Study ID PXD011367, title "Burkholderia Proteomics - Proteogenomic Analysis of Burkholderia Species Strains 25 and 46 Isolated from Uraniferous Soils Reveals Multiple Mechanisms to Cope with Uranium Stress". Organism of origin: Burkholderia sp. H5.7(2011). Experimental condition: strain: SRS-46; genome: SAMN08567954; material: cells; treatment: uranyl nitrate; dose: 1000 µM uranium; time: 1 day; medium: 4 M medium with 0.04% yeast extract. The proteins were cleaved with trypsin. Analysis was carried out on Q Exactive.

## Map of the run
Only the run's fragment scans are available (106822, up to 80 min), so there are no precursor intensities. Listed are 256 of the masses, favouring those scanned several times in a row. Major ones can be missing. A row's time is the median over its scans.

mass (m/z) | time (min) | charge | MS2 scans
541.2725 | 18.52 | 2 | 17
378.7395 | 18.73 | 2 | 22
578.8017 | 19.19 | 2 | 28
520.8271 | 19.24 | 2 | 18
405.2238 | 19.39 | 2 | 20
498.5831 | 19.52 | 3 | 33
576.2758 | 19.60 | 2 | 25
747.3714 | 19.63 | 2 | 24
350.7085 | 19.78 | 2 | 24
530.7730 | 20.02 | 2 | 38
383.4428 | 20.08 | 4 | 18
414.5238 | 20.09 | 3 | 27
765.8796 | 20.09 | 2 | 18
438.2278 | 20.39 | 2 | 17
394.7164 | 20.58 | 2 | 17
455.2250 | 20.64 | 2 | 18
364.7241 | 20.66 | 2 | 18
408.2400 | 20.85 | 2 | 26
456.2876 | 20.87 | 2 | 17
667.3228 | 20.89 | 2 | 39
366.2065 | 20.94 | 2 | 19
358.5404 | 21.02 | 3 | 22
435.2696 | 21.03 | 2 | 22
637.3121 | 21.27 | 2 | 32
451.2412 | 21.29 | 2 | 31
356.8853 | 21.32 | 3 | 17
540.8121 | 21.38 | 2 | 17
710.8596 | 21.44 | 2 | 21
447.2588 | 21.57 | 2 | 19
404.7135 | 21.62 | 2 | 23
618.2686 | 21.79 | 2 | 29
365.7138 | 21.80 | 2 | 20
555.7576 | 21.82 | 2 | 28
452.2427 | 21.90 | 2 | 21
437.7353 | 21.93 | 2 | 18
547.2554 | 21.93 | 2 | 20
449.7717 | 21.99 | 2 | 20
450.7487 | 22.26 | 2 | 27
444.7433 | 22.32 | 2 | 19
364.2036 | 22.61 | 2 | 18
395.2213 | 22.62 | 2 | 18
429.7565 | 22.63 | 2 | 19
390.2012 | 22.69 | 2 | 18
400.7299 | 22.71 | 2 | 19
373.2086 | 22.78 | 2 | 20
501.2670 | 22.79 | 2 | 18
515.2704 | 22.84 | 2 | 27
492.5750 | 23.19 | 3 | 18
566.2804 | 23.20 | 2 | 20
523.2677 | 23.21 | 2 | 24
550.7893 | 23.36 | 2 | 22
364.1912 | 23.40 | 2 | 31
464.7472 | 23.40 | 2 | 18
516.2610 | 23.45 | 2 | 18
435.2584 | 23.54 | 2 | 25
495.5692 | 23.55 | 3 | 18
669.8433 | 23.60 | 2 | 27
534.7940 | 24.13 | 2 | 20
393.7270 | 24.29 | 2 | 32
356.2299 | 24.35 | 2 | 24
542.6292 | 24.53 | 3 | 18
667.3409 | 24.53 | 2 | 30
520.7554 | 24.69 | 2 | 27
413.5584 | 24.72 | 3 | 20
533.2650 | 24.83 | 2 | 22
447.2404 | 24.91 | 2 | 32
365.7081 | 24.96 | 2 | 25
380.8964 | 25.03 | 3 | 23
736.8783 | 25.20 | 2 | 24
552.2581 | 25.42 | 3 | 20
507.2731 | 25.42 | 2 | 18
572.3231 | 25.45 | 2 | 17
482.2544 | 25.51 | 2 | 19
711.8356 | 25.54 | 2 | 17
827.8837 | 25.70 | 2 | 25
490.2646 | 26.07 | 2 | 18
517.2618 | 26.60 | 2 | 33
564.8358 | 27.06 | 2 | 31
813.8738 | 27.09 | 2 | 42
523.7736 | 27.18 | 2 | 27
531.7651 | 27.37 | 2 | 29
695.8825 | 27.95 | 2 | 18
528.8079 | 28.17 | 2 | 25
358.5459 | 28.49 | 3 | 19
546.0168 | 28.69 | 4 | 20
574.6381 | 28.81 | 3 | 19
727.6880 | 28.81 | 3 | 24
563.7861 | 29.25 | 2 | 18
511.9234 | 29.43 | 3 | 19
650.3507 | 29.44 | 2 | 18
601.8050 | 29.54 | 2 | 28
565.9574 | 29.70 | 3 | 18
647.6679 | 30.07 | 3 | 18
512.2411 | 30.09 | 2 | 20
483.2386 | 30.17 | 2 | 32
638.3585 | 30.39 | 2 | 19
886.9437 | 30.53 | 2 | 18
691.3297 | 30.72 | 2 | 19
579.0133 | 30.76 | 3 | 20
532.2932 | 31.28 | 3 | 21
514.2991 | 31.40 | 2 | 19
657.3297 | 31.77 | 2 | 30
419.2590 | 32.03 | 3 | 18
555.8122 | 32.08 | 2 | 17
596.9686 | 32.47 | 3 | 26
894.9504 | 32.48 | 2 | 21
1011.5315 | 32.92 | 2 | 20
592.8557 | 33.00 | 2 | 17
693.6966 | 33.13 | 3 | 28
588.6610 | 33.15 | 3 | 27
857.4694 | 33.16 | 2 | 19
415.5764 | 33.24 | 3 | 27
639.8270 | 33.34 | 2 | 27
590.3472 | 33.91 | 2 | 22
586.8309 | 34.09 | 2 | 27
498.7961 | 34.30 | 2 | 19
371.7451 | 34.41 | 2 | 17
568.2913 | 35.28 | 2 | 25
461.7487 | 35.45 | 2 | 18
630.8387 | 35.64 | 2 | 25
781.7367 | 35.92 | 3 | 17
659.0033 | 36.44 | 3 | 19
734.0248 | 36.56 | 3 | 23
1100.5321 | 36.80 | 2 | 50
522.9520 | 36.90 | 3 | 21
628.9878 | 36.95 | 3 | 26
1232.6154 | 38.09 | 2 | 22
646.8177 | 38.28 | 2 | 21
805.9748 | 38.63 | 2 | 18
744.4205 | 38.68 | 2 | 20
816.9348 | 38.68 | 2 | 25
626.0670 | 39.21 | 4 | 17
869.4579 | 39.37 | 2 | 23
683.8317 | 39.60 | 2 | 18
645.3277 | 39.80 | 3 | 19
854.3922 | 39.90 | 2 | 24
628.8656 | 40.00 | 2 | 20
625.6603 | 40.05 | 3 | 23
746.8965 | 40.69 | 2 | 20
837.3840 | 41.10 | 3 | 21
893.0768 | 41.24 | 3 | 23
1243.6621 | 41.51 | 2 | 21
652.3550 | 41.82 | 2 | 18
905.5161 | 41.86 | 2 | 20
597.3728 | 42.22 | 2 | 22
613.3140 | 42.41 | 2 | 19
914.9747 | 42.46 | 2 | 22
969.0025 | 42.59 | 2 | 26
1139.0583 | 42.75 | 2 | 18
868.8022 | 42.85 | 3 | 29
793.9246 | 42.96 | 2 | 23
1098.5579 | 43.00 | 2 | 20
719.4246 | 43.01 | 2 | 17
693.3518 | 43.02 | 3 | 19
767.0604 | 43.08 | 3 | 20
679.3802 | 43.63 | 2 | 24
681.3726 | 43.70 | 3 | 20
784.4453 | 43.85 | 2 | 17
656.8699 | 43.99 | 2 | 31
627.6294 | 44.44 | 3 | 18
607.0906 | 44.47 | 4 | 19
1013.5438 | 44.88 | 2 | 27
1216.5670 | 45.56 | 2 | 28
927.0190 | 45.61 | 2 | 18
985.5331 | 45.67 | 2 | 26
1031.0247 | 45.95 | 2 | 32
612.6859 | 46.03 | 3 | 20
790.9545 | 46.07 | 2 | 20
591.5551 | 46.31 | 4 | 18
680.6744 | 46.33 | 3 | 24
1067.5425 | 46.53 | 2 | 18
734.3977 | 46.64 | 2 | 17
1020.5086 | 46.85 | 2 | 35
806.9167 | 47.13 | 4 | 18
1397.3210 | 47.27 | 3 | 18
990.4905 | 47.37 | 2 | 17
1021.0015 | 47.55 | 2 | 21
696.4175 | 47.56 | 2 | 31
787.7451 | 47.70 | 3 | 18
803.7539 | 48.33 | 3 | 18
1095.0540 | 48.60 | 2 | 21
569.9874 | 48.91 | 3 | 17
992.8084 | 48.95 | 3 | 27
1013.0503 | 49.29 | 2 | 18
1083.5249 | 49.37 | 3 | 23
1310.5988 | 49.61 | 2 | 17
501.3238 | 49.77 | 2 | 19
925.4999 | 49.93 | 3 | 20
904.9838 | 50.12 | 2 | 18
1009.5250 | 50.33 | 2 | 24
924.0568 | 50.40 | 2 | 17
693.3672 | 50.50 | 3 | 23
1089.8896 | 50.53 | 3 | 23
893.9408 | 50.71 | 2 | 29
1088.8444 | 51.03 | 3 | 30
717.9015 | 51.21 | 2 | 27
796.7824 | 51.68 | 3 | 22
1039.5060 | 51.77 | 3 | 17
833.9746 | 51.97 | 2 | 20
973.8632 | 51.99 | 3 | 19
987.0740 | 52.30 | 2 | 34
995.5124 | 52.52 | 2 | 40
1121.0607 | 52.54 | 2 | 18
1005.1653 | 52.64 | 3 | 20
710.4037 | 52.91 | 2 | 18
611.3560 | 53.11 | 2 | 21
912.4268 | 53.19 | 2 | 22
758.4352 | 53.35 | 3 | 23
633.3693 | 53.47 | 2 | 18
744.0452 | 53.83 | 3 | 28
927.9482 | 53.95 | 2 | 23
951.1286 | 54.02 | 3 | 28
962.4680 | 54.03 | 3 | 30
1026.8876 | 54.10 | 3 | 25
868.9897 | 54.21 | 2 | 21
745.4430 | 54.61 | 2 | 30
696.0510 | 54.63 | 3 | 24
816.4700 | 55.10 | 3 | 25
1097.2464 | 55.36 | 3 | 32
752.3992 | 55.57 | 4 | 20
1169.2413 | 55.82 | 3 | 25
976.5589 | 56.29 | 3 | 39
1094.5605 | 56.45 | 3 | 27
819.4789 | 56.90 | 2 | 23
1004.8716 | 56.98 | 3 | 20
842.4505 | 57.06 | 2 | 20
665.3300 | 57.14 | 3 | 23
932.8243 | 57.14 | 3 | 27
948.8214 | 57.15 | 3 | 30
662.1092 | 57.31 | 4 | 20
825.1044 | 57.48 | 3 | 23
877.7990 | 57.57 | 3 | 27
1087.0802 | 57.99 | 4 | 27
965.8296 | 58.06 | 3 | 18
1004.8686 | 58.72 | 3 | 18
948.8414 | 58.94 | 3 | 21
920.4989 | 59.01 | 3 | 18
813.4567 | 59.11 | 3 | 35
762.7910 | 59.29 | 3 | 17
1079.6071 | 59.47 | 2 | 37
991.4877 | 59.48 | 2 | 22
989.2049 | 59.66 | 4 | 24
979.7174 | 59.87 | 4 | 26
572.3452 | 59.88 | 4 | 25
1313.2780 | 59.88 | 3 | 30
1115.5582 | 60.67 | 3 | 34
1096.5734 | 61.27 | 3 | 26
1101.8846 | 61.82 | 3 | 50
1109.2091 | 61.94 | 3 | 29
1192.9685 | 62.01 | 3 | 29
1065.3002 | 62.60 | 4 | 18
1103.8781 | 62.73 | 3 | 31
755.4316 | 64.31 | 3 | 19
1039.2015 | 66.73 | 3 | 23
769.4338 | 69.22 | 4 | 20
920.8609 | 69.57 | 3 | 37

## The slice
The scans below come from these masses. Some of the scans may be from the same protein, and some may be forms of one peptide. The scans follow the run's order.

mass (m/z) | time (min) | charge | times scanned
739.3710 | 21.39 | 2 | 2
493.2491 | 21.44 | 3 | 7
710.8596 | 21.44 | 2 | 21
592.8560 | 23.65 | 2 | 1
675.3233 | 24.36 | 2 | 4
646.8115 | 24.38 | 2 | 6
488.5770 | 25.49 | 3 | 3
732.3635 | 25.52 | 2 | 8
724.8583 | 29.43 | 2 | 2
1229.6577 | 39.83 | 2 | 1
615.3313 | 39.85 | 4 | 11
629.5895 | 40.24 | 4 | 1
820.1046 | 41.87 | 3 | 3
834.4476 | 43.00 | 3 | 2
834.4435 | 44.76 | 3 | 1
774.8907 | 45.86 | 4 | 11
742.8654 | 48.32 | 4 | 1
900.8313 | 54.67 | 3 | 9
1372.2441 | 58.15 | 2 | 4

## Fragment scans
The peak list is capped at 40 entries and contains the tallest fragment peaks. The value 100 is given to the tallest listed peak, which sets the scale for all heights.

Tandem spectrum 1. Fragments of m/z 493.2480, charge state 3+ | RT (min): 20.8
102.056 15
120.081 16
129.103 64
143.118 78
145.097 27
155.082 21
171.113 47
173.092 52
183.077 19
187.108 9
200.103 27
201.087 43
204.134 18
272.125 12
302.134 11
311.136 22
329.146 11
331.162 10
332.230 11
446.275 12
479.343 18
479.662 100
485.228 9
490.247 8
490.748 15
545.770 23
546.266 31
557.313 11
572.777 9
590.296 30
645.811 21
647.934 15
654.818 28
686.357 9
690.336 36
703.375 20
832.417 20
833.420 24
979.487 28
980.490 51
Sequence: VAEAQFEEQNKK[+57.0215] (weak); or VAEAQFEEQNK[+57.0215]K (very weak)
Protein: Phasin (PHA-granule associated protein) (VL15_23155, A0A0J5WHF0, Burkholderia cepacia), if the peptide is right
Fragment ions under the best match:
imm. E	102.06
imm. F	120.08
a2+	143.12
b2+	171.11
y1-NH3+	187.11
y1+	204.13
internal-AEA	272.13
internal-EAQ-H2O	311.14
internal-EAQ	329.15
y2+	332.23
y3+	446.28
y7++	490.25
y5+	703.38
y6+	832.42
y7+	979.49

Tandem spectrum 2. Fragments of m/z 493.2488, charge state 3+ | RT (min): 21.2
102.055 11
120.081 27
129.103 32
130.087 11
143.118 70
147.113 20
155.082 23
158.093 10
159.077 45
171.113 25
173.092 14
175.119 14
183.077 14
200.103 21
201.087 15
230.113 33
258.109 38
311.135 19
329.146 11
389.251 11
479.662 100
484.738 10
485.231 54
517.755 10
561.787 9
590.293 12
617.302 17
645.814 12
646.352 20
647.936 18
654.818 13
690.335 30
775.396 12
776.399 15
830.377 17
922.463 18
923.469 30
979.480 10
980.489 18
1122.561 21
Sequence: VAE[+57.0215]AQFEEQNKK (moderate)
Protein: Phasin (PHA-granule associated protein) (VL15_23155, A0A0J5WHF0, Burkholderia cepacia), if the peptide is right
Fragment ions:
imm. E	102.06
imm. F	120.08
y1-H2O+	129.10
y1-NH3+	130.09
a2+	143.12
y1+	147.11
b2+	171.11
internal-AE[+57.0215]A-H2O	311.14
internal-AE[+57.0215]A	329.15
y3+	389.25
y5+	646.35
y6+	775.40
y7+	922.46

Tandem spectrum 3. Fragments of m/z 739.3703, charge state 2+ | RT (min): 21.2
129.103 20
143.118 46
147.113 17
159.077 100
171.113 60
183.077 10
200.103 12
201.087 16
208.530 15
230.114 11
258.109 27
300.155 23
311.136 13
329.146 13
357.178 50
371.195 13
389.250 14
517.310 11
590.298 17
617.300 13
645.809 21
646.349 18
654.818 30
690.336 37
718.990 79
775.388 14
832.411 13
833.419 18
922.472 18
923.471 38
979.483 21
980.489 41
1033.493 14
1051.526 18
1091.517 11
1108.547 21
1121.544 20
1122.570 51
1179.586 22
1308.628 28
Sequence: VAE[+57.0215]AQFEEQNKK (moderate)
Protein: Phasin (PHA-granule associated protein) (VL15_23155, A0A0J5WHF0, Burkholderia cepacia), if the peptide is right
Fragment ions:
y1-H2O+	129.10
a2+	143.12
y1+	147.11
b2+	171.11
internal-AE[+57.0215]A-H2O	311.14
internal-AE[+57.0215]A	329.15
b3+	357.18
y3+	389.25
y4+	517.31
y10-NH3++	645.81
y5+	646.35
y6+	775.39
y7+	922.47
y8-NH3+	1033.49
y9+	1121.54

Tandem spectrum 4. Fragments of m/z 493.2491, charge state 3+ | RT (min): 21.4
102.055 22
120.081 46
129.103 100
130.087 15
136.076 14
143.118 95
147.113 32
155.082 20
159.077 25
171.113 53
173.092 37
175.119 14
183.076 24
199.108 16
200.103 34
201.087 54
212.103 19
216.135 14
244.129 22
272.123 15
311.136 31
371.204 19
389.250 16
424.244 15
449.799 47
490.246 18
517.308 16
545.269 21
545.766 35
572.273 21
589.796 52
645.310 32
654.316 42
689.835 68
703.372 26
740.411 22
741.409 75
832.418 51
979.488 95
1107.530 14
Sequence: VAEAQFEE[+57.0215]QNKK (moderate)
Protein: Phasin (PHA-granule associated protein) (VL15_23155, A0A0J5WHF0, Burkholderia cepacia), if the peptide is right
Fragment ions:
imm. E	102.06
imm. F	120.08
y1-H2O+	129.10
y1-NH3+	130.09
a2+	143.12
y1+	147.11
b2+	171.11
internal-AE-CO	173.09
internal-AE-H2O	183.08
internal-AQ	200.10
internal-AE	201.09
internal-AEA	272.12
internal-QNK	371.20
y3+	389.25
y7++	490.25
y4+	517.31
y8-H2O++	545.27
y8-NH3++	545.77
y9++	589.80
y10-H2O++	645.31
y10++	654.32
y11++	689.84
y5+	703.37
y6+	832.42
y7+	979.49

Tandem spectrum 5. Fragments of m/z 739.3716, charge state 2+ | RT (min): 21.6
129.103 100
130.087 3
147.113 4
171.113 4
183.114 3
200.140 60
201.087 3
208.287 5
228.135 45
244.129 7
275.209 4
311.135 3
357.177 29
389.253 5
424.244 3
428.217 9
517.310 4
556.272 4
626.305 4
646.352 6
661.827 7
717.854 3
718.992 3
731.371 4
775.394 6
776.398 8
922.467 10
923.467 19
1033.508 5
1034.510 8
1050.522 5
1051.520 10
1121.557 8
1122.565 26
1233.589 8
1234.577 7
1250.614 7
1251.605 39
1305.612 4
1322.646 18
Sequence: [+57.0215]-VAEAQFEEQNKK (moderate)
Protein: Phasin (PHA-granule associated protein) (VL15_23155, A0A0J5WHF0, Burkholderia cepacia), if the peptide is right
Fragment ions:
a1+	129.10
y1-NH3+	130.09
y1+	147.11
a2+	200.14
internal-AE	201.09
b2+	228.14
y2+	275.21
b3+	357.18
y3+	389.25
b4+	428.22
y4+	517.31
b5+	556.27
y5+	646.35
y6+	775.39
y7+	922.47
y8-NH3+	1033.51
y8+	1050.52
y9+	1121.56
y10-NH3+	1233.59
y10+	1250.61

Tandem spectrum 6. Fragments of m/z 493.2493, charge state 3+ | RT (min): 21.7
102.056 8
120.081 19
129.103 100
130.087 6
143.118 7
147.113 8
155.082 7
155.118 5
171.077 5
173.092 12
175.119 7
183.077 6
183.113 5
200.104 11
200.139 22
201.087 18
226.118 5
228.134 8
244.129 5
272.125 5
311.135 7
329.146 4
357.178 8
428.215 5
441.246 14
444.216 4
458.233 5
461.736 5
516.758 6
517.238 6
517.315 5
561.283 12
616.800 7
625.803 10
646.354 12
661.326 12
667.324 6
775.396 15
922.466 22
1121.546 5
Sequence: [+57.0215]-VAEAQFEEQNKK (strong)
Protein: Phasin (PHA-granule associated protein) (VL15_23155, A0A0J5WHF0, Burkholderia cepacia)
Fragment ions:
imm. E	102.06
imm. F	120.08
a1+	129.10
y1-NH3+	130.09
y1+	147.11
internal-AE-CO	173.09
internal-AE-H2O	183.08
internal-AQ	200.10
a2+	200.14
internal-AE	201.09
b2+	228.13
internal-AEA	272.13
internal-EAQ-H2O	311.14
internal-EAQ	329.15
b3+	357.18
b4+	428.22
y7++	461.74
y8-H2O++	516.76
y4+	517.32
y9++	561.28
y10-H2O++	616.80
y10++	625.80
y5+	646.35
y11++	661.33
y6+	775.40
y7+	922.47

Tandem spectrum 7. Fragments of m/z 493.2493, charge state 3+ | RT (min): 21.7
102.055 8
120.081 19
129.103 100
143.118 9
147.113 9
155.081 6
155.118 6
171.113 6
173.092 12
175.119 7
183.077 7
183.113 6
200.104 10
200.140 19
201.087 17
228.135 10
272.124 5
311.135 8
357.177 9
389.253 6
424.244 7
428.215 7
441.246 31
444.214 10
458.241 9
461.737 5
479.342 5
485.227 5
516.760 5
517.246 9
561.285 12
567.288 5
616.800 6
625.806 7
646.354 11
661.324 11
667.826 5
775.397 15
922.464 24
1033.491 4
Same precursor as scan 6 and at about the same time. Recurring here: that scan's y1+, y5+, y6+, y7+, y7++, y9++, y10++ and y11++.
Sequence: [+57.0215]-VAEAQFEEQNKK (strong)
Protein: Phasin (PHA-granule associated protein) (VL15_23155, A0A0J5WHF0, Burkholderia cepacia)
Fragment ions:
imm. E	102.06
imm. F	120.08
a1+	129.10
y1+	147.11
internal-AE-CO	173.09
internal-AE-H2O	183.08
internal-AQ	200.10
a2+	200.14
internal-AE	201.09
b2+	228.14
internal-AEA	272.12
b3+	357.18
y3+	389.25
b4+	428.22
y7++	461.74
y8-H2O++	516.76
y9++	561.29
y10-H2O++	616.80
y10++	625.81
y5+	646.35
y11++	661.32
y6+	775.40
y7+	922.46
y8-NH3+	1033.49

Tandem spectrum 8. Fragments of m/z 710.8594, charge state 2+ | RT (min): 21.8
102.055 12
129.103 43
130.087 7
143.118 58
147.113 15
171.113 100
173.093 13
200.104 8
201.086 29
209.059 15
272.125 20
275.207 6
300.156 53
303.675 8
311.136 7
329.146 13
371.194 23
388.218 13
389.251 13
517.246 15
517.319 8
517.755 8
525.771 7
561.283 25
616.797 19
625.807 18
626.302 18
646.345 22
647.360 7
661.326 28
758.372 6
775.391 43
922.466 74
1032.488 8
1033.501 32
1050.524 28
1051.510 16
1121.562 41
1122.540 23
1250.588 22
Relative to scan 6, this peptide measures about 57.02 Da lighter. Recurring here: scan 6's y1+, y5+, y6+, y7+, y9++, y10++ and y11++. Moved by the same mass: that scan's b2+ to 171.11, b3+ to 300.16, b4+ to 371.19.
Sequence: VAEAQFEEQNKK (very strong)
Protein: Phasin (PHA-granule associated protein) (VL15_23155, A0A0J5WHF0, Burkholderia cepacia)
Fragment ions:
imm. E	102.06
y1-H2O+	129.10
y1-NH3+	130.09
a2+	143.12
y1+	147.11
b2+	171.11
internal-AE-CO	173.09
internal-AQ	200.10
internal-AE	201.09
internal-AEA	272.13
y2+	275.21
b3+	300.16
internal-EAQ-H2O	311.14
internal-EAQ	329.15
b4+	371.19
y3+	389.25
y8-NH3++	517.25
y8++	525.77
y9++	561.28
y10-H2O++	616.80
y10++	625.81
y5+	646.35
y11++	661.33
y6-NH3+	758.37
y6+	775.39
y7+	922.47
y8-NH3+	1033.50
y8+	1050.52
y9+	1121.56
y10+	1250.59

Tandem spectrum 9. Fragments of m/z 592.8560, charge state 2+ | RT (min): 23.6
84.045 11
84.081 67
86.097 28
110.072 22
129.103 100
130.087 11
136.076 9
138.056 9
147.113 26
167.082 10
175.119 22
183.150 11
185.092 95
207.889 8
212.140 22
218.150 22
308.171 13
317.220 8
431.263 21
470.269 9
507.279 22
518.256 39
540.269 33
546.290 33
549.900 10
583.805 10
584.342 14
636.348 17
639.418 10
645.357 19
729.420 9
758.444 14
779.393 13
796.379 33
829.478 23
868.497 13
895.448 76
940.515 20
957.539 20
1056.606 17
Sequence: KVQALVDNVAK (very strong)
Protein: Phasin (PHA-granule associated protein) (VL15_23155, A0A0J5WHF0, Burkholderia cepacia)
Fragment ions:
imm. Q-NH3	84.05
imm. K-NH3	84.08
imm. L/I	86.10
y1-H2O+	129.10
y1-NH3+	130.09
y1+	147.11
y2+	218.15
y3+	317.22
y4+	431.26
y9-H2O++	470.27
y5+	546.29
prec-NH3++	584.34
b6+	639.42
y6+	645.36
y7+	758.44
y8+	829.48
b8+	868.50
y9-NH3+	940.52
y9+	957.54
y10+	1056.61

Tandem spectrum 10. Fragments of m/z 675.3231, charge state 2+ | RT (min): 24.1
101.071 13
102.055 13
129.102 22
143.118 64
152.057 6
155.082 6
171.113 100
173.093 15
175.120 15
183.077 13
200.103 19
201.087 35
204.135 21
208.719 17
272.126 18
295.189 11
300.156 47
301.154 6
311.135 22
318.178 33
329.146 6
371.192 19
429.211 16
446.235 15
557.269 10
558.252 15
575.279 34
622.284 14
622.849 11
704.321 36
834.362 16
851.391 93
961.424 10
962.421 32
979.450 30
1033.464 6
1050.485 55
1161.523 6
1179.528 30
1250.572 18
Sequence: no peptide assigned

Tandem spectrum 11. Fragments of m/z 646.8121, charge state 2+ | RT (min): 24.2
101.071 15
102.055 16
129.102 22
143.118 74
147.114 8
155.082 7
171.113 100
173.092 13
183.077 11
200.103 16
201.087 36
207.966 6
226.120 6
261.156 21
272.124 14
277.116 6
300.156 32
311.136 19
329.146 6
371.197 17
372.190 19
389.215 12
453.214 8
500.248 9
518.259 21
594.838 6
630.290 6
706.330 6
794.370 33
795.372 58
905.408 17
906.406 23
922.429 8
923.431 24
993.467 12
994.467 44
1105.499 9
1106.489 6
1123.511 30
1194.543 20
Relative to scan 8, this peptide measures about 128.09 Da lighter. Recurring here: scan 8's b2+, b3+, b4+ and y1+. Moved by the same mass: that scan's y3+ to 261.16 (y2+ here), y5+ to 518.26 (y4+ here), y7+ to 794.37 (y6+ here), y8+ to 922.43 (y7+ here), y9+ to 993.47 (y8+ here).
Sequence: VAEAQFEEQNK (very strong)
Protein: Phasin (PHA-granule associated protein) (VL15_23155, A0A0J5WHF0, Burkholderia cepacia)
Fragment ions:
imm. Q	101.07
imm. E	102.06
y1-H2O+	129.10
a2+	143.12
y1+	147.11
b2+	171.11
internal-AE-CO	173.09
internal-AE-H2O	183.08
internal-AQ	200.10
internal-AE	201.09
y2+	261.16
internal-AEA	272.12
b3+	300.16
internal-EAQ-H2O	311.14
internal-EAQ	329.15
b4+	371.20
y3-NH3+	372.19
y3+	389.22
y4-H2O+	500.25
y4+	518.26
y6+	794.37
y7-NH3+	905.41
y7+	922.43
y8+	993.47

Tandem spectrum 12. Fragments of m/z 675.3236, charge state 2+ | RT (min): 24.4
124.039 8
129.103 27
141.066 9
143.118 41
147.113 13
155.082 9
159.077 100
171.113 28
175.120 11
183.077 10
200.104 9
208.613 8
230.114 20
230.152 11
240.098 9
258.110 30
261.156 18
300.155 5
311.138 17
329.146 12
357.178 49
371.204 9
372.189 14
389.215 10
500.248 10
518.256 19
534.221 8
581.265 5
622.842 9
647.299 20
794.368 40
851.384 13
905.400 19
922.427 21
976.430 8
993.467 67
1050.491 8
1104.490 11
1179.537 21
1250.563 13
Against scan 11, this peptide measures about 57.02 Da heavier. The peaks in common include that scan's b2+, y1+, y2+, y3+, y4+, y6+, y7+ and y8+. Shifted by that mass: that scan's b3+ to 357.18.
Sequence: VAE[+57.0215]AQFEEQNK (moderate)
Protein: Phasin (PHA-granule associated protein) (VL15_23155, A0A0J5WHF0, Burkholderia cepacia), if the peptide is right
Fragment ions:
y1-H2O+	129.10
a2+	143.12
y1+	147.11
b2+	171.11
internal-AQ	200.10
internal-AE[+57.0215]-CO	230.11
internal-AE[+57.0215]-H2O	240.10
internal-AE[+57.0215]	258.11
y2+	261.16
internal-AE[+57.0215]A-H2O	311.14
internal-AE[+57.0215]A	329.15
b3+	357.18
y3-H2O+	371.20
y3-NH3+	372.19
y3+	389.22
y4-H2O+	500.25
y4+	518.26
internal-QFEE	534.22
y9-H2O++	581.27
y5+	647.30
y6+	794.37
y7-NH3+	905.40
y7+	922.43
y8-NH3+	976.43
y8+	993.47
y9+	1179.54
y10+	1250.56

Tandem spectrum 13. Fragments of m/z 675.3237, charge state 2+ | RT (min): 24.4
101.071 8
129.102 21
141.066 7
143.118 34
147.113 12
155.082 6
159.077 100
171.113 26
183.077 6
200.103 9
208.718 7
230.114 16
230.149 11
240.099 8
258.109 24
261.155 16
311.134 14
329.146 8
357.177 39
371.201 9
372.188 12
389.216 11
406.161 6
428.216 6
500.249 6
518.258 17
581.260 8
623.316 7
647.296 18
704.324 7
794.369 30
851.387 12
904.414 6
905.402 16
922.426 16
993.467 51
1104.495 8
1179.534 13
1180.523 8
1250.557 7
Relative to scan 11, the neutral mass is about 57.02 Da heavier. Recurring here: scan 11's b2+, y1+, y2+, y3+, y4+, y6+, y7+ and y8+. Shifted by that mass: that scan's b3+ to 357.18, b4+ to 428.22.
Sequence: VAE[+57.0215]AQFEEQNK (strong)
Protein: Phasin (PHA-granule associated protein) (VL15_23155, A0A0J5WHF0, Burkholderia cepacia)
Fragment ions:
imm. Q	101.07
y1-H2O+	129.10
a2+	143.12
y1+	147.11
b2+	171.11
internal-AQ	200.10
internal-AE[+57.0215]-CO	230.11
internal-AE[+57.0215]-H2O	240.10
internal-AE[+57.0215]	258.11
y2+	261.16
internal-AE[+57.0215]A-H2O	311.13
internal-AE[+57.0215]A	329.15
b3+	357.18
y3-NH3+	372.19
y3+	389.22
internal-FEE	406.16
b4+	428.22
y4-H2O+	500.25
y4+	518.26
y9-H2O++	581.26
y5+	647.30
y6+	794.37
y7-H2O+	904.41
y7-NH3+	905.40
y7+	922.43
y8+	993.47
y9+	1179.53
y10+	1250.56

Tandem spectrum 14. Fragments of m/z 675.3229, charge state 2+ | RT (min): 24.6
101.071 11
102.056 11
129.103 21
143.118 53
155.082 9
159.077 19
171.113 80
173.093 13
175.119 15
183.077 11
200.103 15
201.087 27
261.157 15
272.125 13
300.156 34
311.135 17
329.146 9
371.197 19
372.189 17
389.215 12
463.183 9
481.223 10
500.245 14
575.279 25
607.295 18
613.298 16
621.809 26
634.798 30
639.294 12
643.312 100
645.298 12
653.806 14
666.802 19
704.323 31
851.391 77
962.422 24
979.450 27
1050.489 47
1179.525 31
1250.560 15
The same precursor as scan 13 and at about the same time. A modification may sit on another residue here, which would move the fragments between the two sites. Recurring here: that scan's b2+, y2+, y3+, y9+ and y10+.
Sequence: VAEAQFEE[+57.0215]QNK (moderate); or VAEAQFE[+57.0215]EQNK (very weak)
Protein: Phasin (PHA-granule associated protein) (VL15_23155, A0A0J5WHF0, Burkholderia cepacia), if the peptide is right
Fragment ions under the best match:
imm. Q	101.07
imm. E	102.06
y1-H2O+	129.10
a2+	143.12
b2+	171.11
internal-AE-CO	173.09
internal-AE-H2O	183.08
internal-AQ	200.10
internal-AE	201.09
y2+	261.16
internal-AEA	272.13
b3+	300.16
internal-EAQ-H2O	311.14
internal-EAQ	329.15
b4+	371.20
y3-NH3+	372.19
y3+	389.22
internal-FEE[+57.0215]	463.18
y7-H2O++	481.22
y4+	575.28
prec-NH3++	666.80
y5+	704.32
y6+	851.39
y7-NH3+	962.42
y7+	979.45
y8+	1050.49
y9+	1179.53
y10+	1250.56

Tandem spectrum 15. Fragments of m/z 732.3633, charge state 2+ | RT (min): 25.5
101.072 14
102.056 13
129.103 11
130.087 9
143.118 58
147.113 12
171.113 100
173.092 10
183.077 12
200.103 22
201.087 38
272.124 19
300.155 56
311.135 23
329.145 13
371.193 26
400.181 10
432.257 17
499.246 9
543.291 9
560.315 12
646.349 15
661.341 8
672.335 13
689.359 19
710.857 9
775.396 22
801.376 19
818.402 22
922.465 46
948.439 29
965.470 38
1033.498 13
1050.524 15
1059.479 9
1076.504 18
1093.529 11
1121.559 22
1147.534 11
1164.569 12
Relative to scan 8, this peptide measures about 43.01 Da heavier. Shared peaks include that scan's b2+, b3+, b4+ and y1+. Shifted by that mass: that scan's y3+ to 432.26, y5+ to 689.36, y6+ to 818.40, y7+ to 965.47, y8+ to 1093.53.
Sequence: VAEAQFEEQNK[+43.0058]K (strong)
Protein: Phasin (PHA-granule associated protein) (VL15_23155, A0A0J5WHF0, Burkholderia cepacia)
Fragment ions:
imm. Q	101.07
imm. E	102.06
y1-H2O+	129.10
y1-NH3+	130.09
a2+	143.12
y1+	147.11
b2+	171.11
internal-AE-CO	173.09
internal-AE-H2O	183.08
internal-AQ	200.10
internal-AE	201.09
internal-AEA	272.12
b3+	300.16
internal-EAQ-H2O	311.14
internal-EAQ	329.15
b4+	371.19
internal-AEAQ	400.18
y3+	432.26
b5+	499.25
y4-NH3+	543.29
y4+	560.32
y5-NH3+	672.34
y5+	689.36
y6-NH3+	801.38
y6+	818.40
y7-NH3+	948.44
y7+	965.47
y8-NH3+	1076.50
y8+	1093.53
y9-NH3+	1147.53
y9+	1164.57

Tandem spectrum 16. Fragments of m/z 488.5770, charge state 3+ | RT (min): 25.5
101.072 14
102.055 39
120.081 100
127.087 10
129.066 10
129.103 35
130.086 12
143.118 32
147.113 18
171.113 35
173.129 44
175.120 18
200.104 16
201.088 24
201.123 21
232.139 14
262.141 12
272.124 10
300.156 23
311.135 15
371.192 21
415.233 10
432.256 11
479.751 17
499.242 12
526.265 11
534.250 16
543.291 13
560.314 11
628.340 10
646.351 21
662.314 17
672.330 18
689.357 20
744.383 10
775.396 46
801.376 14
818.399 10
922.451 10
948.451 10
The same neutral mass as scan 15, at another charge and at about the same time. Recurring here: that scan's b2+, b3+, b4+, y1+, y3+, y4+, y5+ and y6+.
Sequence: VAEAQFEEQNK[+43.0058]K (strong)
Protein: Phasin (PHA-granule associated protein) (VL15_23155, A0A0J5WHF0, Burkholderia cepacia)
Fragment ions:
imm. Q	101.07
imm. E	102.06
imm. F	120.08
y1-H2O+	129.10
y1-NH3+	130.09
a2+	143.12
y1+	147.11
b2+	171.11
internal-AQ	200.10
internal-AE	201.09
internal-AEA	272.12
b3+	300.16
b4+	371.19
y3-NH3+	415.23
y3+	432.26
y4-NH3+	543.29
y4+	560.31
y5-NH3+	672.33
y5+	689.36
y6-NH3+	801.38
y6+	818.40

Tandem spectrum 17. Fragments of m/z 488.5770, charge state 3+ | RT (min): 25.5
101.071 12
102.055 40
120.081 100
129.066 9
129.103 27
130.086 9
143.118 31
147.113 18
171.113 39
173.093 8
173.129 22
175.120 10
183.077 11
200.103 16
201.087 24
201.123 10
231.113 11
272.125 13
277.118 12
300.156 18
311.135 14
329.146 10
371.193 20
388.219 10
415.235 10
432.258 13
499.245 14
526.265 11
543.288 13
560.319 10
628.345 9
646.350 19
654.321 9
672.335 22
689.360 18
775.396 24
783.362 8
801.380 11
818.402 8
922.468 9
The same precursor as scan 16 and at about the same time. Recurring here: scan 16's b2+, b3+, b4+, y1+, y3+, y4+, y5+ and y6+.
Sequence: VAEAQFEEQNK[+43.0058]K (strong)
Protein: Phasin (PHA-granule associated protein) (VL15_23155, A0A0J5WHF0, Burkholderia cepacia)
Fragment ions:
imm. Q	101.07
imm. E	102.06
imm. F	120.08
y1-H2O+	129.10
y1-NH3+	130.09
a2+	143.12
y1+	147.11
b2+	171.11
internal-AE-CO	173.09
internal-AE-H2O	183.08
internal-AQ	200.10
internal-AE	201.09
internal-AEA	272.13
internal-FE	277.12
b3+	300.16
internal-EAQ-H2O	311.14
internal-EAQ	329.15
b4+	371.19
y3-NH3+	415.24
y3+	432.26
y4-NH3+	543.29
y4+	560.32
y5-NH3+	672.34
y5+	689.36
y6-NH3+	801.38
y6+	818.40

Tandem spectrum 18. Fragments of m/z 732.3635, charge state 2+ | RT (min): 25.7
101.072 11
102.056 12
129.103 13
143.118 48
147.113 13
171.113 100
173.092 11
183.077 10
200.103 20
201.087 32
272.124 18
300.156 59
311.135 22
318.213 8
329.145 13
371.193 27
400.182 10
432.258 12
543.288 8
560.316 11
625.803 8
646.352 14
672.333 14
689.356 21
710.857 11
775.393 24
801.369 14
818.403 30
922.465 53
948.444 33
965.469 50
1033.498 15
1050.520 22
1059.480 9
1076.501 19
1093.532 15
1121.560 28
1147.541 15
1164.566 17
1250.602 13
The same precursor as scan 15 and at about the same time. The peaks in common include scan 15's y1+, y3+, y4+, y5+, y6+, y7+, y8+ and y9+.
Sequence: VAEAQFEEQNK[+43.0058]K (strong)
Protein: Phasin (PHA-granule associated protein) (VL15_23155, A0A0J5WHF0, Burkholderia cepacia)
Fragment ions:
imm. Q	101.07
imm. E	102.06
y1-H2O+	129.10
a2+	143.12
y1+	147.11
b2+	171.11
internal-AE-CO	173.09
internal-AE-H2O	183.08
internal-AQ	200.10
internal-AE	201.09
internal-AEA	272.12
b3+	300.16
internal-EAQ-H2O	311.14
y2+	318.21
internal-EAQ	329.15
b4+	371.19
internal-AEAQ	400.18
y3+	432.26
y4-NH3+	543.29
y4+	560.32
y5-NH3+	672.33
y5+	689.36
y6-NH3+	801.37
y6+	818.40
y7-NH3+	948.44
y7+	965.47
y8-NH3+	1076.50
y8+	1093.53
y9-NH3+	1147.54
y9+	1164.57

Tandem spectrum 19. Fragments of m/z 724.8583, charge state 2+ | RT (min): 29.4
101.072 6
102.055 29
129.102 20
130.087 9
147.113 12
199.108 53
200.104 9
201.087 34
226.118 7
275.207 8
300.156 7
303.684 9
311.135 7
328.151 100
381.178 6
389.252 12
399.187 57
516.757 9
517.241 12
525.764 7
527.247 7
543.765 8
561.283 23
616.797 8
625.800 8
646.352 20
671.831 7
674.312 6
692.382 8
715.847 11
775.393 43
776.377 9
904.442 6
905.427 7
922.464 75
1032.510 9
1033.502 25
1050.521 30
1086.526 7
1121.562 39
Against scan 8, this peptide measures about 28.00 Da heavier. The peaks in common include that scan's y5+, y6+, y7+, y8+, y8++, y9+, y9++ and y10++. Shifted by that mass: that scan's b2+ to 199.11, b3+ to 328.15, b4+ to 399.19.
Sequence: [+27.9949]-VAEAQFEEQNKK (strong)
Protein: Phasin (PHA-granule associated protein) (VL15_23155, A0A0J5WHF0, Burkholderia cepacia)
Fragment ions:
imm. Q	101.07
imm. E	102.06
y1-H2O+	129.10
y1-NH3+	130.09
y1+	147.11
b2+	199.11
internal-AQ	200.10
internal-AE	201.09
y2+	275.21
a3+	300.16
b3+	328.15
b4-H2O+	381.18
y3+	389.25
b4+	399.19
y8-H2O++	516.76
y8++	525.76
b5+	527.25
y9++	561.28
y10-H2O++	616.80
y10++	625.80
y5+	646.35
b6+	674.31
prec-H2O++	715.85
y6+	775.39
y7+	922.46
y8-H2O+	1032.51
y8-NH3+	1033.50
y8+	1050.52
y9+	1121.56

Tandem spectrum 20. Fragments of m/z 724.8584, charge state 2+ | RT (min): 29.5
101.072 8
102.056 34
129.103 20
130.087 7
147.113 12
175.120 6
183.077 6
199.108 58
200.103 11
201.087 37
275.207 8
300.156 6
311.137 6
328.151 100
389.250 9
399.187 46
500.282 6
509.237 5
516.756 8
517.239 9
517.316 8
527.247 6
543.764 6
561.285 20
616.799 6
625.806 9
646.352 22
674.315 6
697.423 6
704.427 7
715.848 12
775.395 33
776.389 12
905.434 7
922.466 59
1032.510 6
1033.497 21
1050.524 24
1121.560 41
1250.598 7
Same precursor as scan 19 and at about the same time. Recurring here: scan 19's y3+, y5+, y6+, y7+, y8+, y9+, y9++ and y10++.
Sequence: [+27.9949]-VAEAQFEEQNKK (strong)
Protein: Phasin (PHA-granule associated protein) (VL15_23155, A0A0J5WHF0, Burkholderia cepacia)
Fragment ions:
imm. Q	101.07
imm. E	102.06
y1-H2O+	129.10
y1-NH3+	130.09
y1+	147.11
internal-AE-H2O	183.08
b2+	199.11
internal-AQ	200.10
internal-AE	201.09
y2+	275.21
a3+	300.16
b3+	328.15
y3+	389.25
b4+	399.19
y4-NH3+	500.28
b5-H2O+	509.24
y8-H2O++	516.76
y4+	517.32
b5+	527.25
y9++	561.29
y10-H2O++	616.80
y10++	625.81
y5+	646.35
b6+	674.32
prec-H2O++	715.85
y6+	775.40
y7-NH3+	905.43
y7+	922.47
y8-H2O+	1032.51
y8-NH3+	1033.50
y8+	1050.52
y9+	1121.56
y10+	1250.60

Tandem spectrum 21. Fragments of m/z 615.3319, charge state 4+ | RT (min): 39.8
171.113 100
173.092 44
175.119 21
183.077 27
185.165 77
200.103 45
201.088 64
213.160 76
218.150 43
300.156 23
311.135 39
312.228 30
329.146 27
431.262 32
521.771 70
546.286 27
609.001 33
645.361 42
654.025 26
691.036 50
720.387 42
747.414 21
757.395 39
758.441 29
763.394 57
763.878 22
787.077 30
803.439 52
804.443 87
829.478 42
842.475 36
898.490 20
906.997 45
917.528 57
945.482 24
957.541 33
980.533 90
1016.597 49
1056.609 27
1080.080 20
Against scan 8, this peptide measures about 1037.59 Da heavier. Shared peaks include that scan's b2+ and b3+. Shifted by that mass, divided by the ion's charge: that scan's y9++ to 1080.08 (y19++ here).
Sequence: VAEAQFEEQNKKVQALVDNVAK (very strong)
Protein: Phasin (PHA-granule associated protein) (VL15_23155, A0A0J5WHF0, Burkholderia cepacia)
Fragment ions:
b2+	171.11
internal-AE-CO	173.09
internal-AE-H2O	183.08
internal-LV-CO	185.17
internal-AQ	200.10
internal-AE	201.09
internal-LV	213.16
y2+	218.15
b3+	300.16
internal-EAQ-H2O	311.14
internal-EAQ	329.15
y4+	431.26
y5+	546.29
y6+	645.36
y17+++	654.03
y19+++	720.39
y7+	758.44
y20+++	763.39
y21+++	787.08
y8+	829.48
y15++	842.48
y16-NH3++	898.49
y16++	907.00
y9+	957.54
y17++	980.53
y10+	1056.61
y19++	1080.08

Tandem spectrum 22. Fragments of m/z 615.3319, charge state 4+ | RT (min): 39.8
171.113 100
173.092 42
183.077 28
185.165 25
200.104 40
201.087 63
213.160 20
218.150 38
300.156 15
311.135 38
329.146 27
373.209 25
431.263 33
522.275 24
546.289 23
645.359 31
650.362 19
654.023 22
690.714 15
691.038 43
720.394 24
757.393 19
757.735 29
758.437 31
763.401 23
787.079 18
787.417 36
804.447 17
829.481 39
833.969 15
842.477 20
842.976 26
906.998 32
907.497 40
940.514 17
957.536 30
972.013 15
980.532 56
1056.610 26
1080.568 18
Same precursor as scan 21 and at about the same time. The peaks in common include scan 21's y10+, y15++, y16++, y17++, y17+++, y19+++, y20+++ and y21+++.
Sequence: VAEAQFEEQNKKVQALVDNVAK (very strong)
Protein: Phasin (PHA-granule associated protein) (VL15_23155, A0A0J5WHF0, Burkholderia cepacia)
Fragment ions:
b2+	171.11
internal-AE-CO	173.09
internal-AE-H2O	183.08
internal-LV-CO	185.17
internal-AQ	200.10
internal-AE	201.09
internal-LV	213.16
y2+	218.15
b3+	300.16
internal-EAQ-H2O	311.14
internal-EAQ	329.15
y4+	431.26
y5+	546.29
y6+	645.36
y17+++	654.02
y19+++	720.39
y7+	758.44
y20+++	763.40
y21+++	787.08
y21+++ M+1	787.42
y8+	829.48
y15-NH3++	833.97
y15++	842.48
y15++ M+1	842.98
y16++	907.00
y16++ M+1	907.50
y9-NH3+	940.51
y9+	957.54
y17-NH3++	972.01
y17++	980.53
y10+	1056.61

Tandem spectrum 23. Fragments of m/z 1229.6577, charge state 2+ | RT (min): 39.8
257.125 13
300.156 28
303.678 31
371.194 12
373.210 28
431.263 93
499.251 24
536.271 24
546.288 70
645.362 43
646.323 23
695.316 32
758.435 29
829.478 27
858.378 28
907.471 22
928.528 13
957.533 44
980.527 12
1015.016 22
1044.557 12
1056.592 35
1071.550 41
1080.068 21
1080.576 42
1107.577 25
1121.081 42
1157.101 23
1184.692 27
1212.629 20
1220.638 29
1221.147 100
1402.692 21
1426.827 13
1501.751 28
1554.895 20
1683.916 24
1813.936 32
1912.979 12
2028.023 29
Same neutral mass as scan 21, at another charge and at about the same time. Recurring here: scan 21's y5+, y6+, y7+, y8+, y9+, y10+, y17++ and y19++.
Sequence: VAEAQFEEQNKKVQALVDNVAK (very strong)
Protein: Phasin (PHA-granule associated protein) (VL15_23155, A0A0J5WHF0, Burkholderia cepacia)
Fragment ions:
b3+	300.16
b4+	371.19
y4+	431.26
b5+	499.25
y5+	546.29
y6+	645.36
b6+	646.32
y7+	758.44
y8+	829.48
b16++	907.47
y9+	957.53
y17++	980.53
y18++	1044.56
y10+	1056.59
b19++	1071.55
y19++	1080.07
y19++ M+1	1080.58
b20++	1121.08
y11+	1184.69
prec-H2O++	1220.64
prec-NH3++	1221.15
b12+	1402.69
y13+	1426.83
b13+	1501.75
y14+	1554.90
y15+	1683.92
b16+	1813.94
b17+	1912.98
b18+	2028.02

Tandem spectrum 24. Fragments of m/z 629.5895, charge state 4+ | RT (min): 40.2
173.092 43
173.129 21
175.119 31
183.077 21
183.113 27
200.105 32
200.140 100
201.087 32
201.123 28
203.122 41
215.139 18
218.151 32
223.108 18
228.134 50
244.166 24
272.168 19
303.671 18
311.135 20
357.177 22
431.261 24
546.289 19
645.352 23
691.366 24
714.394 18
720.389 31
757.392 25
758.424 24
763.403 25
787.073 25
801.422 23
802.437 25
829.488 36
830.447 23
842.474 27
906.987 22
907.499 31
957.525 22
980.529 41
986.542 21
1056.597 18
Compared with scan 23, this peptide measures about 57.03 Da heavier. Recurring here: scan 23's y4+, y5+, y6+, y8+, y9+, y10+ and y17++. Shifted by that mass: scan 23's b3+ to 357.18.
Sequence: [+57.0215]-VAEAQFEEQNKKVQALVDNVAK (moderate); or VAE[+57.0215]AQFEEQNKKVQALVDNVAK (very weak)
Protein: Phasin (PHA-granule associated protein) (VL15_23155, A0A0J5WHF0, Burkholderia cepacia), if the peptide is right
Fragment ions under the best match:
internal-AE-CO	173.09
internal-AE-H2O	183.08
internal-AQ	200.11
a2+	200.14
internal-AE	201.09
y2-NH3+	201.12
y2+	218.15
b2+	228.13
b3+	357.18
y4+	431.26
y5+	546.29
y6+	645.35
y19+++	720.39
y20+++	763.40
y21+++	787.07
y8+	829.49
y15++	842.47
y16++	906.99
y9+	957.53
y17++	980.53
y10+	1056.60

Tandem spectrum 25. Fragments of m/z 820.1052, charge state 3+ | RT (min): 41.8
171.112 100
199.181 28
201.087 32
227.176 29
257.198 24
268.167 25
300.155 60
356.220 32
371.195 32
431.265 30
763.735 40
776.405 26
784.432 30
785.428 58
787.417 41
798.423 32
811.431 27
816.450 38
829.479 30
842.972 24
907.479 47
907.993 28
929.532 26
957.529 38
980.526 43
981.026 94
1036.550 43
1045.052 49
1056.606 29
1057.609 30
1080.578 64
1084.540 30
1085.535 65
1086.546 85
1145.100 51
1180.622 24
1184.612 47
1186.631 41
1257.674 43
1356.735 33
The same neutral mass as scan 21, at another charge, but 2 min later. Shared peaks include scan 21's b2+, b3+, y4+, y8+, y9+, y10+ and y17++.
Sequence: VAEAQFEEQNKKVQALVDNVAK (strong)
Protein: Phasin (PHA-granule associated protein) (VL15_23155, A0A0J5WHF0, Burkholderia cepacia)
Fragment ions:
b2+	171.11
b3+	300.16
b4+	371.20
y4+	431.27
y8+	829.48
b16++	907.48
y9+	957.53
y17++	980.53
y17++ M+1	981.03
y10+	1056.61
y10+ M+1	1057.61

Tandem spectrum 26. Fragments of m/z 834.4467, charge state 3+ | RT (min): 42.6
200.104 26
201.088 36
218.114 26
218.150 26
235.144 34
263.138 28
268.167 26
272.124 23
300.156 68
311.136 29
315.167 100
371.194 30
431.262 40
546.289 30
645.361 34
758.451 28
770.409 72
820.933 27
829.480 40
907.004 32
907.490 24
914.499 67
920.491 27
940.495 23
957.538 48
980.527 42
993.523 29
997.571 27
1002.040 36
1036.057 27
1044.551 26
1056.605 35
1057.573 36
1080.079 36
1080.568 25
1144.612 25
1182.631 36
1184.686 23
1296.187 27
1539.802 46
Sequence: no confident match

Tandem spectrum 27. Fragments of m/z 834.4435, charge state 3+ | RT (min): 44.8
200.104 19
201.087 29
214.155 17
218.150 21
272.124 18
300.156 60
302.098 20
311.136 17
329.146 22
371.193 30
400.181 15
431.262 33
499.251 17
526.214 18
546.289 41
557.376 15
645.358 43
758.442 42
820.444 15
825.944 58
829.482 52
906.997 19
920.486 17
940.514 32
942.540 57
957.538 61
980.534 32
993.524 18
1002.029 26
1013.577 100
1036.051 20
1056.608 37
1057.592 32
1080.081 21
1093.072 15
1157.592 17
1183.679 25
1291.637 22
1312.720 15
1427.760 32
Against scan 23, the neutral mass is about 43.01 Da heavier. Recurring here: that scan's b5+, y4+, y5+, y6+, y7+, y8+, y9+ and y10+. Moved by the same mass, divided by the ion's charge: that scan's y17++ to 1002.03.
Sequence: VAEAQFEEQNKK[+43.0058]VQALVDNVAK (weak); or VAEAQFEEQNK[+43.0058]KVQALVDNVAK (very weak)
Protein: Phasin (PHA-granule associated protein) (VL15_23155, A0A0J5WHF0, Burkholderia cepacia)
Fragment ions under the best match:
internal-AQ	200.10
internal-AE	201.09
y2+	218.15
internal-AEA	272.12
b3+	300.16
internal-EAQ-H2O	311.14
internal-EAQ	329.15
b4+	371.19
internal-AEAQ	400.18
y4+	431.26
b5+	499.25
y5+	546.29
y6+	645.36
y7+	758.44
y8+	829.48
y9-NH3+	940.51
y9+	957.54
y17-NH3++	993.52
y17++	1002.03
y10+	1056.61
y19-NH3++	1093.07
y20-NH3++	1157.59

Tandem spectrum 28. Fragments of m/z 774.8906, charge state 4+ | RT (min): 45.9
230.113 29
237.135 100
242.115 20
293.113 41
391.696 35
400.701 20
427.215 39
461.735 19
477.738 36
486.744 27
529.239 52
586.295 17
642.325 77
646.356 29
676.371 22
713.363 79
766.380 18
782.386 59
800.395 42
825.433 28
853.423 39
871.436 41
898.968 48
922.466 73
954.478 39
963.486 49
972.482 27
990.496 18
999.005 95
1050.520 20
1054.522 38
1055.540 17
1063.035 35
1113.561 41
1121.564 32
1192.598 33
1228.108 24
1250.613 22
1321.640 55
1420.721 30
Against scan 6, this peptide measures about 1618.81 Da heavier. Shared peaks include that scan's y5+, y7+ and y7++.
Sequence: HLYEIASSTQAEFAKVAEAQFEEQNKK (strong)
Protein: Phasin (PHA-granule associated protein) (VL15_23155, A0A0J5WHF0, Burkholderia cepacia)
Fragment ions:
y7++	461.74
y5+	646.36
y13-NH3++	766.38
y7+	922.47
y8+	1050.52
y9+	1121.56
y10+	1250.61
y11+	1321.64
y12+	1420.72

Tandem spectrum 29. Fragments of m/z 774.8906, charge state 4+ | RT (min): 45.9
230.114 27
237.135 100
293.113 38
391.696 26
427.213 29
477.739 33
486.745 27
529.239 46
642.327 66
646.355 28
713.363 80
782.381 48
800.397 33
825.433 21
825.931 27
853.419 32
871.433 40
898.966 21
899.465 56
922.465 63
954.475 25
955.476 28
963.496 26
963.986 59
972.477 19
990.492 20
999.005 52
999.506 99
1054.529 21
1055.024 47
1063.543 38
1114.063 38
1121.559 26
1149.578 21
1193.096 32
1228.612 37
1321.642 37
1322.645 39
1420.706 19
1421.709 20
Same precursor as scan 28 and at about the same time. Shared peaks include that scan's y5+, y7+, y9+, y11+ and y12+.
Sequence: HLYEIASSTQAEFAKVAEAQFEEQNKK (weak)
Protein: Phasin (PHA-granule associated protein) (VL15_23155, A0A0J5WHF0, Burkholderia cepacia), if the peptide is right
Fragment ions:
y5+	646.36
y7+	922.47
y9+	1121.56
y11+	1321.64
y11+ M+1	1322.65
y12+	1420.71
y12+ M+1	1421.71

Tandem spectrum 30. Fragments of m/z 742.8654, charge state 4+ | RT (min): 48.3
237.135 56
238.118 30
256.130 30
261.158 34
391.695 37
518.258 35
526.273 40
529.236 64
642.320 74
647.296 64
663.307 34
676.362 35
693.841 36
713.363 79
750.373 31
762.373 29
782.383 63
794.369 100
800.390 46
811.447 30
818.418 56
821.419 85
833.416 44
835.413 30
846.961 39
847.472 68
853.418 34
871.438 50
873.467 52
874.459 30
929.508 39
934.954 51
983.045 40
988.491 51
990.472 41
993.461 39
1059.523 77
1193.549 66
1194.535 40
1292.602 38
Against scan 28, this peptide measures about 128.10 Da lighter. Shifted by that mass: that scan's y5+ to 518.26 (y4+ here), y7+ to 794.37 (y6+ here), y9+ to 993.46 (y8+ here), y11+ to 1193.55 (y10+ here), y12+ to 1292.60 (y11+ here).
Sequence: HLYEIASSTQAEFAKVAEAQFEEQNK (strong)
Protein: Phasin (PHA-granule associated protein) (VL15_23155, A0A0J5WHF0, Burkholderia cepacia)
Fragment ions:
y2+	261.16
y4+	518.26
y5+	647.30
y6+	794.37
b18++	988.49
y8+	993.46
y10+	1193.55
y11+	1292.60

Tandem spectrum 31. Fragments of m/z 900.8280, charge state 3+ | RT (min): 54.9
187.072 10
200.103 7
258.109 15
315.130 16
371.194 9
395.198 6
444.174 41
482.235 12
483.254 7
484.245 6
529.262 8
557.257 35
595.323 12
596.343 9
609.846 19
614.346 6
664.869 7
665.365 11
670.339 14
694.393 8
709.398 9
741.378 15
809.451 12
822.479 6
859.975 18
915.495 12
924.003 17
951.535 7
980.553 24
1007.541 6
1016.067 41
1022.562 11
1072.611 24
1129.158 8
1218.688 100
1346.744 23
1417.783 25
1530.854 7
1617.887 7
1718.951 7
Sequence: no peptide assigned

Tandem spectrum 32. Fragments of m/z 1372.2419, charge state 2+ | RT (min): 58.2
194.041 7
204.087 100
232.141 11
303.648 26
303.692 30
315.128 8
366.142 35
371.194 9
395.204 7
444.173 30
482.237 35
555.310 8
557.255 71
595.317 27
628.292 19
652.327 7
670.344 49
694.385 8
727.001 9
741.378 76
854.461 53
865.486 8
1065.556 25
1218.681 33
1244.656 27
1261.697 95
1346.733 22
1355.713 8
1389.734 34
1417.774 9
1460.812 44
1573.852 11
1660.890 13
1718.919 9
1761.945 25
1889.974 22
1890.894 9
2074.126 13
Sequence: unidentified

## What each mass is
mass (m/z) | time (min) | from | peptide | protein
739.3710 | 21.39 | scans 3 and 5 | VAE[+57.0215]AQFEEQNKK (uncertain) | Phasin (PHA-granule associated protein) (A0A0J5WHF0), if the peptide is right
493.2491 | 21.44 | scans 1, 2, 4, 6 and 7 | [+57.0215]-VAEAQFEEQNKK | Phasin (PHA-granule associated protein) (A0A0J5WHF0)
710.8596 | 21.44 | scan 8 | VAEAQFEEQNKK | Phasin (PHA-granule associated protein) (A0A0J5WHF0)
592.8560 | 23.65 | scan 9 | KVQALVDNVAK | Phasin (PHA-granule associated protein) (A0A0J5WHF0)
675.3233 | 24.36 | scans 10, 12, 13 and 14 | VAE[+57.0215]AQFEEQNK | Phasin (PHA-granule associated protein) (A0A0J5WHF0)
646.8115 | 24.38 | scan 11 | VAEAQFEEQNK | Phasin (PHA-granule associated protein) (A0A0J5WHF0)
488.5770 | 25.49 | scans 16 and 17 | VAEAQFEEQNK[+43.0058]K | Phasin (PHA-granule associated protein) (A0A0J5WHF0)
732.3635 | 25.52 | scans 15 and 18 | VAEAQFEEQNK[+43.0058]K | Phasin (PHA-granule associated protein) (A0A0J5WHF0)
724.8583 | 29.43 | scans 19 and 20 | [+27.9949]-VAEAQFEEQNKK | Phasin (PHA-granule associated protein) (A0A0J5WHF0)
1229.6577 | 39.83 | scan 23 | VAEAQFEEQNKKVQALVDNVAK | Phasin (PHA-granule associated protein) (A0A0J5WHF0)
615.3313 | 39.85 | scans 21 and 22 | VAEAQFEEQNKKVQALVDNVAK | Phasin (PHA-granule associated protein) (A0A0J5WHF0)
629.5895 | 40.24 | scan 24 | [+57.0215]-VAEAQFEEQNKKVQALVDNVAK (uncertain) | Phasin (PHA-granule associated protein) (A0A0J5WHF0), if the peptide is right
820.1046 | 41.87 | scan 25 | VAEAQFEEQNKKVQALVDNVAK | Phasin (PHA-granule associated protein) (A0A0J5WHF0)
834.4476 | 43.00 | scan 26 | unknown | -
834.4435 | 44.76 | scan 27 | VAEAQFEEQNKK[+43.0058]VQALVDNVAK (site uncertain) | Phasin (PHA-granule associated protein) (A0A0J5WHF0)
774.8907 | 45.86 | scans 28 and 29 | HLYEIASSTQAEFAKVAEAQFEEQNKK | Phasin (PHA-granule associated protein) (A0A0J5WHF0)
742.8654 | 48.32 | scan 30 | HLYEIASSTQAEFAKVAEAQFEEQNK | Phasin (PHA-granule associated protein) (A0A0J5WHF0)
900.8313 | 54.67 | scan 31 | unknown | -
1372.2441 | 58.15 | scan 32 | unknown | -

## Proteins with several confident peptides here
- Scans 6, 7, 8, 9, 11, 13, 15, 16, 17, 18, 19, 20, 21, 22, 23, 25, 27, 28 and 30: 6 peptides of Phasin (PHA-granule associated protein) (VL15_23155, A0A0J5WHF0, Burkholderia cepacia). These scans cover residues 86-122 of its 188 residues. Scans 1, 2, 3, 4, 5, 12, 14, 24 and 29 may belong here too.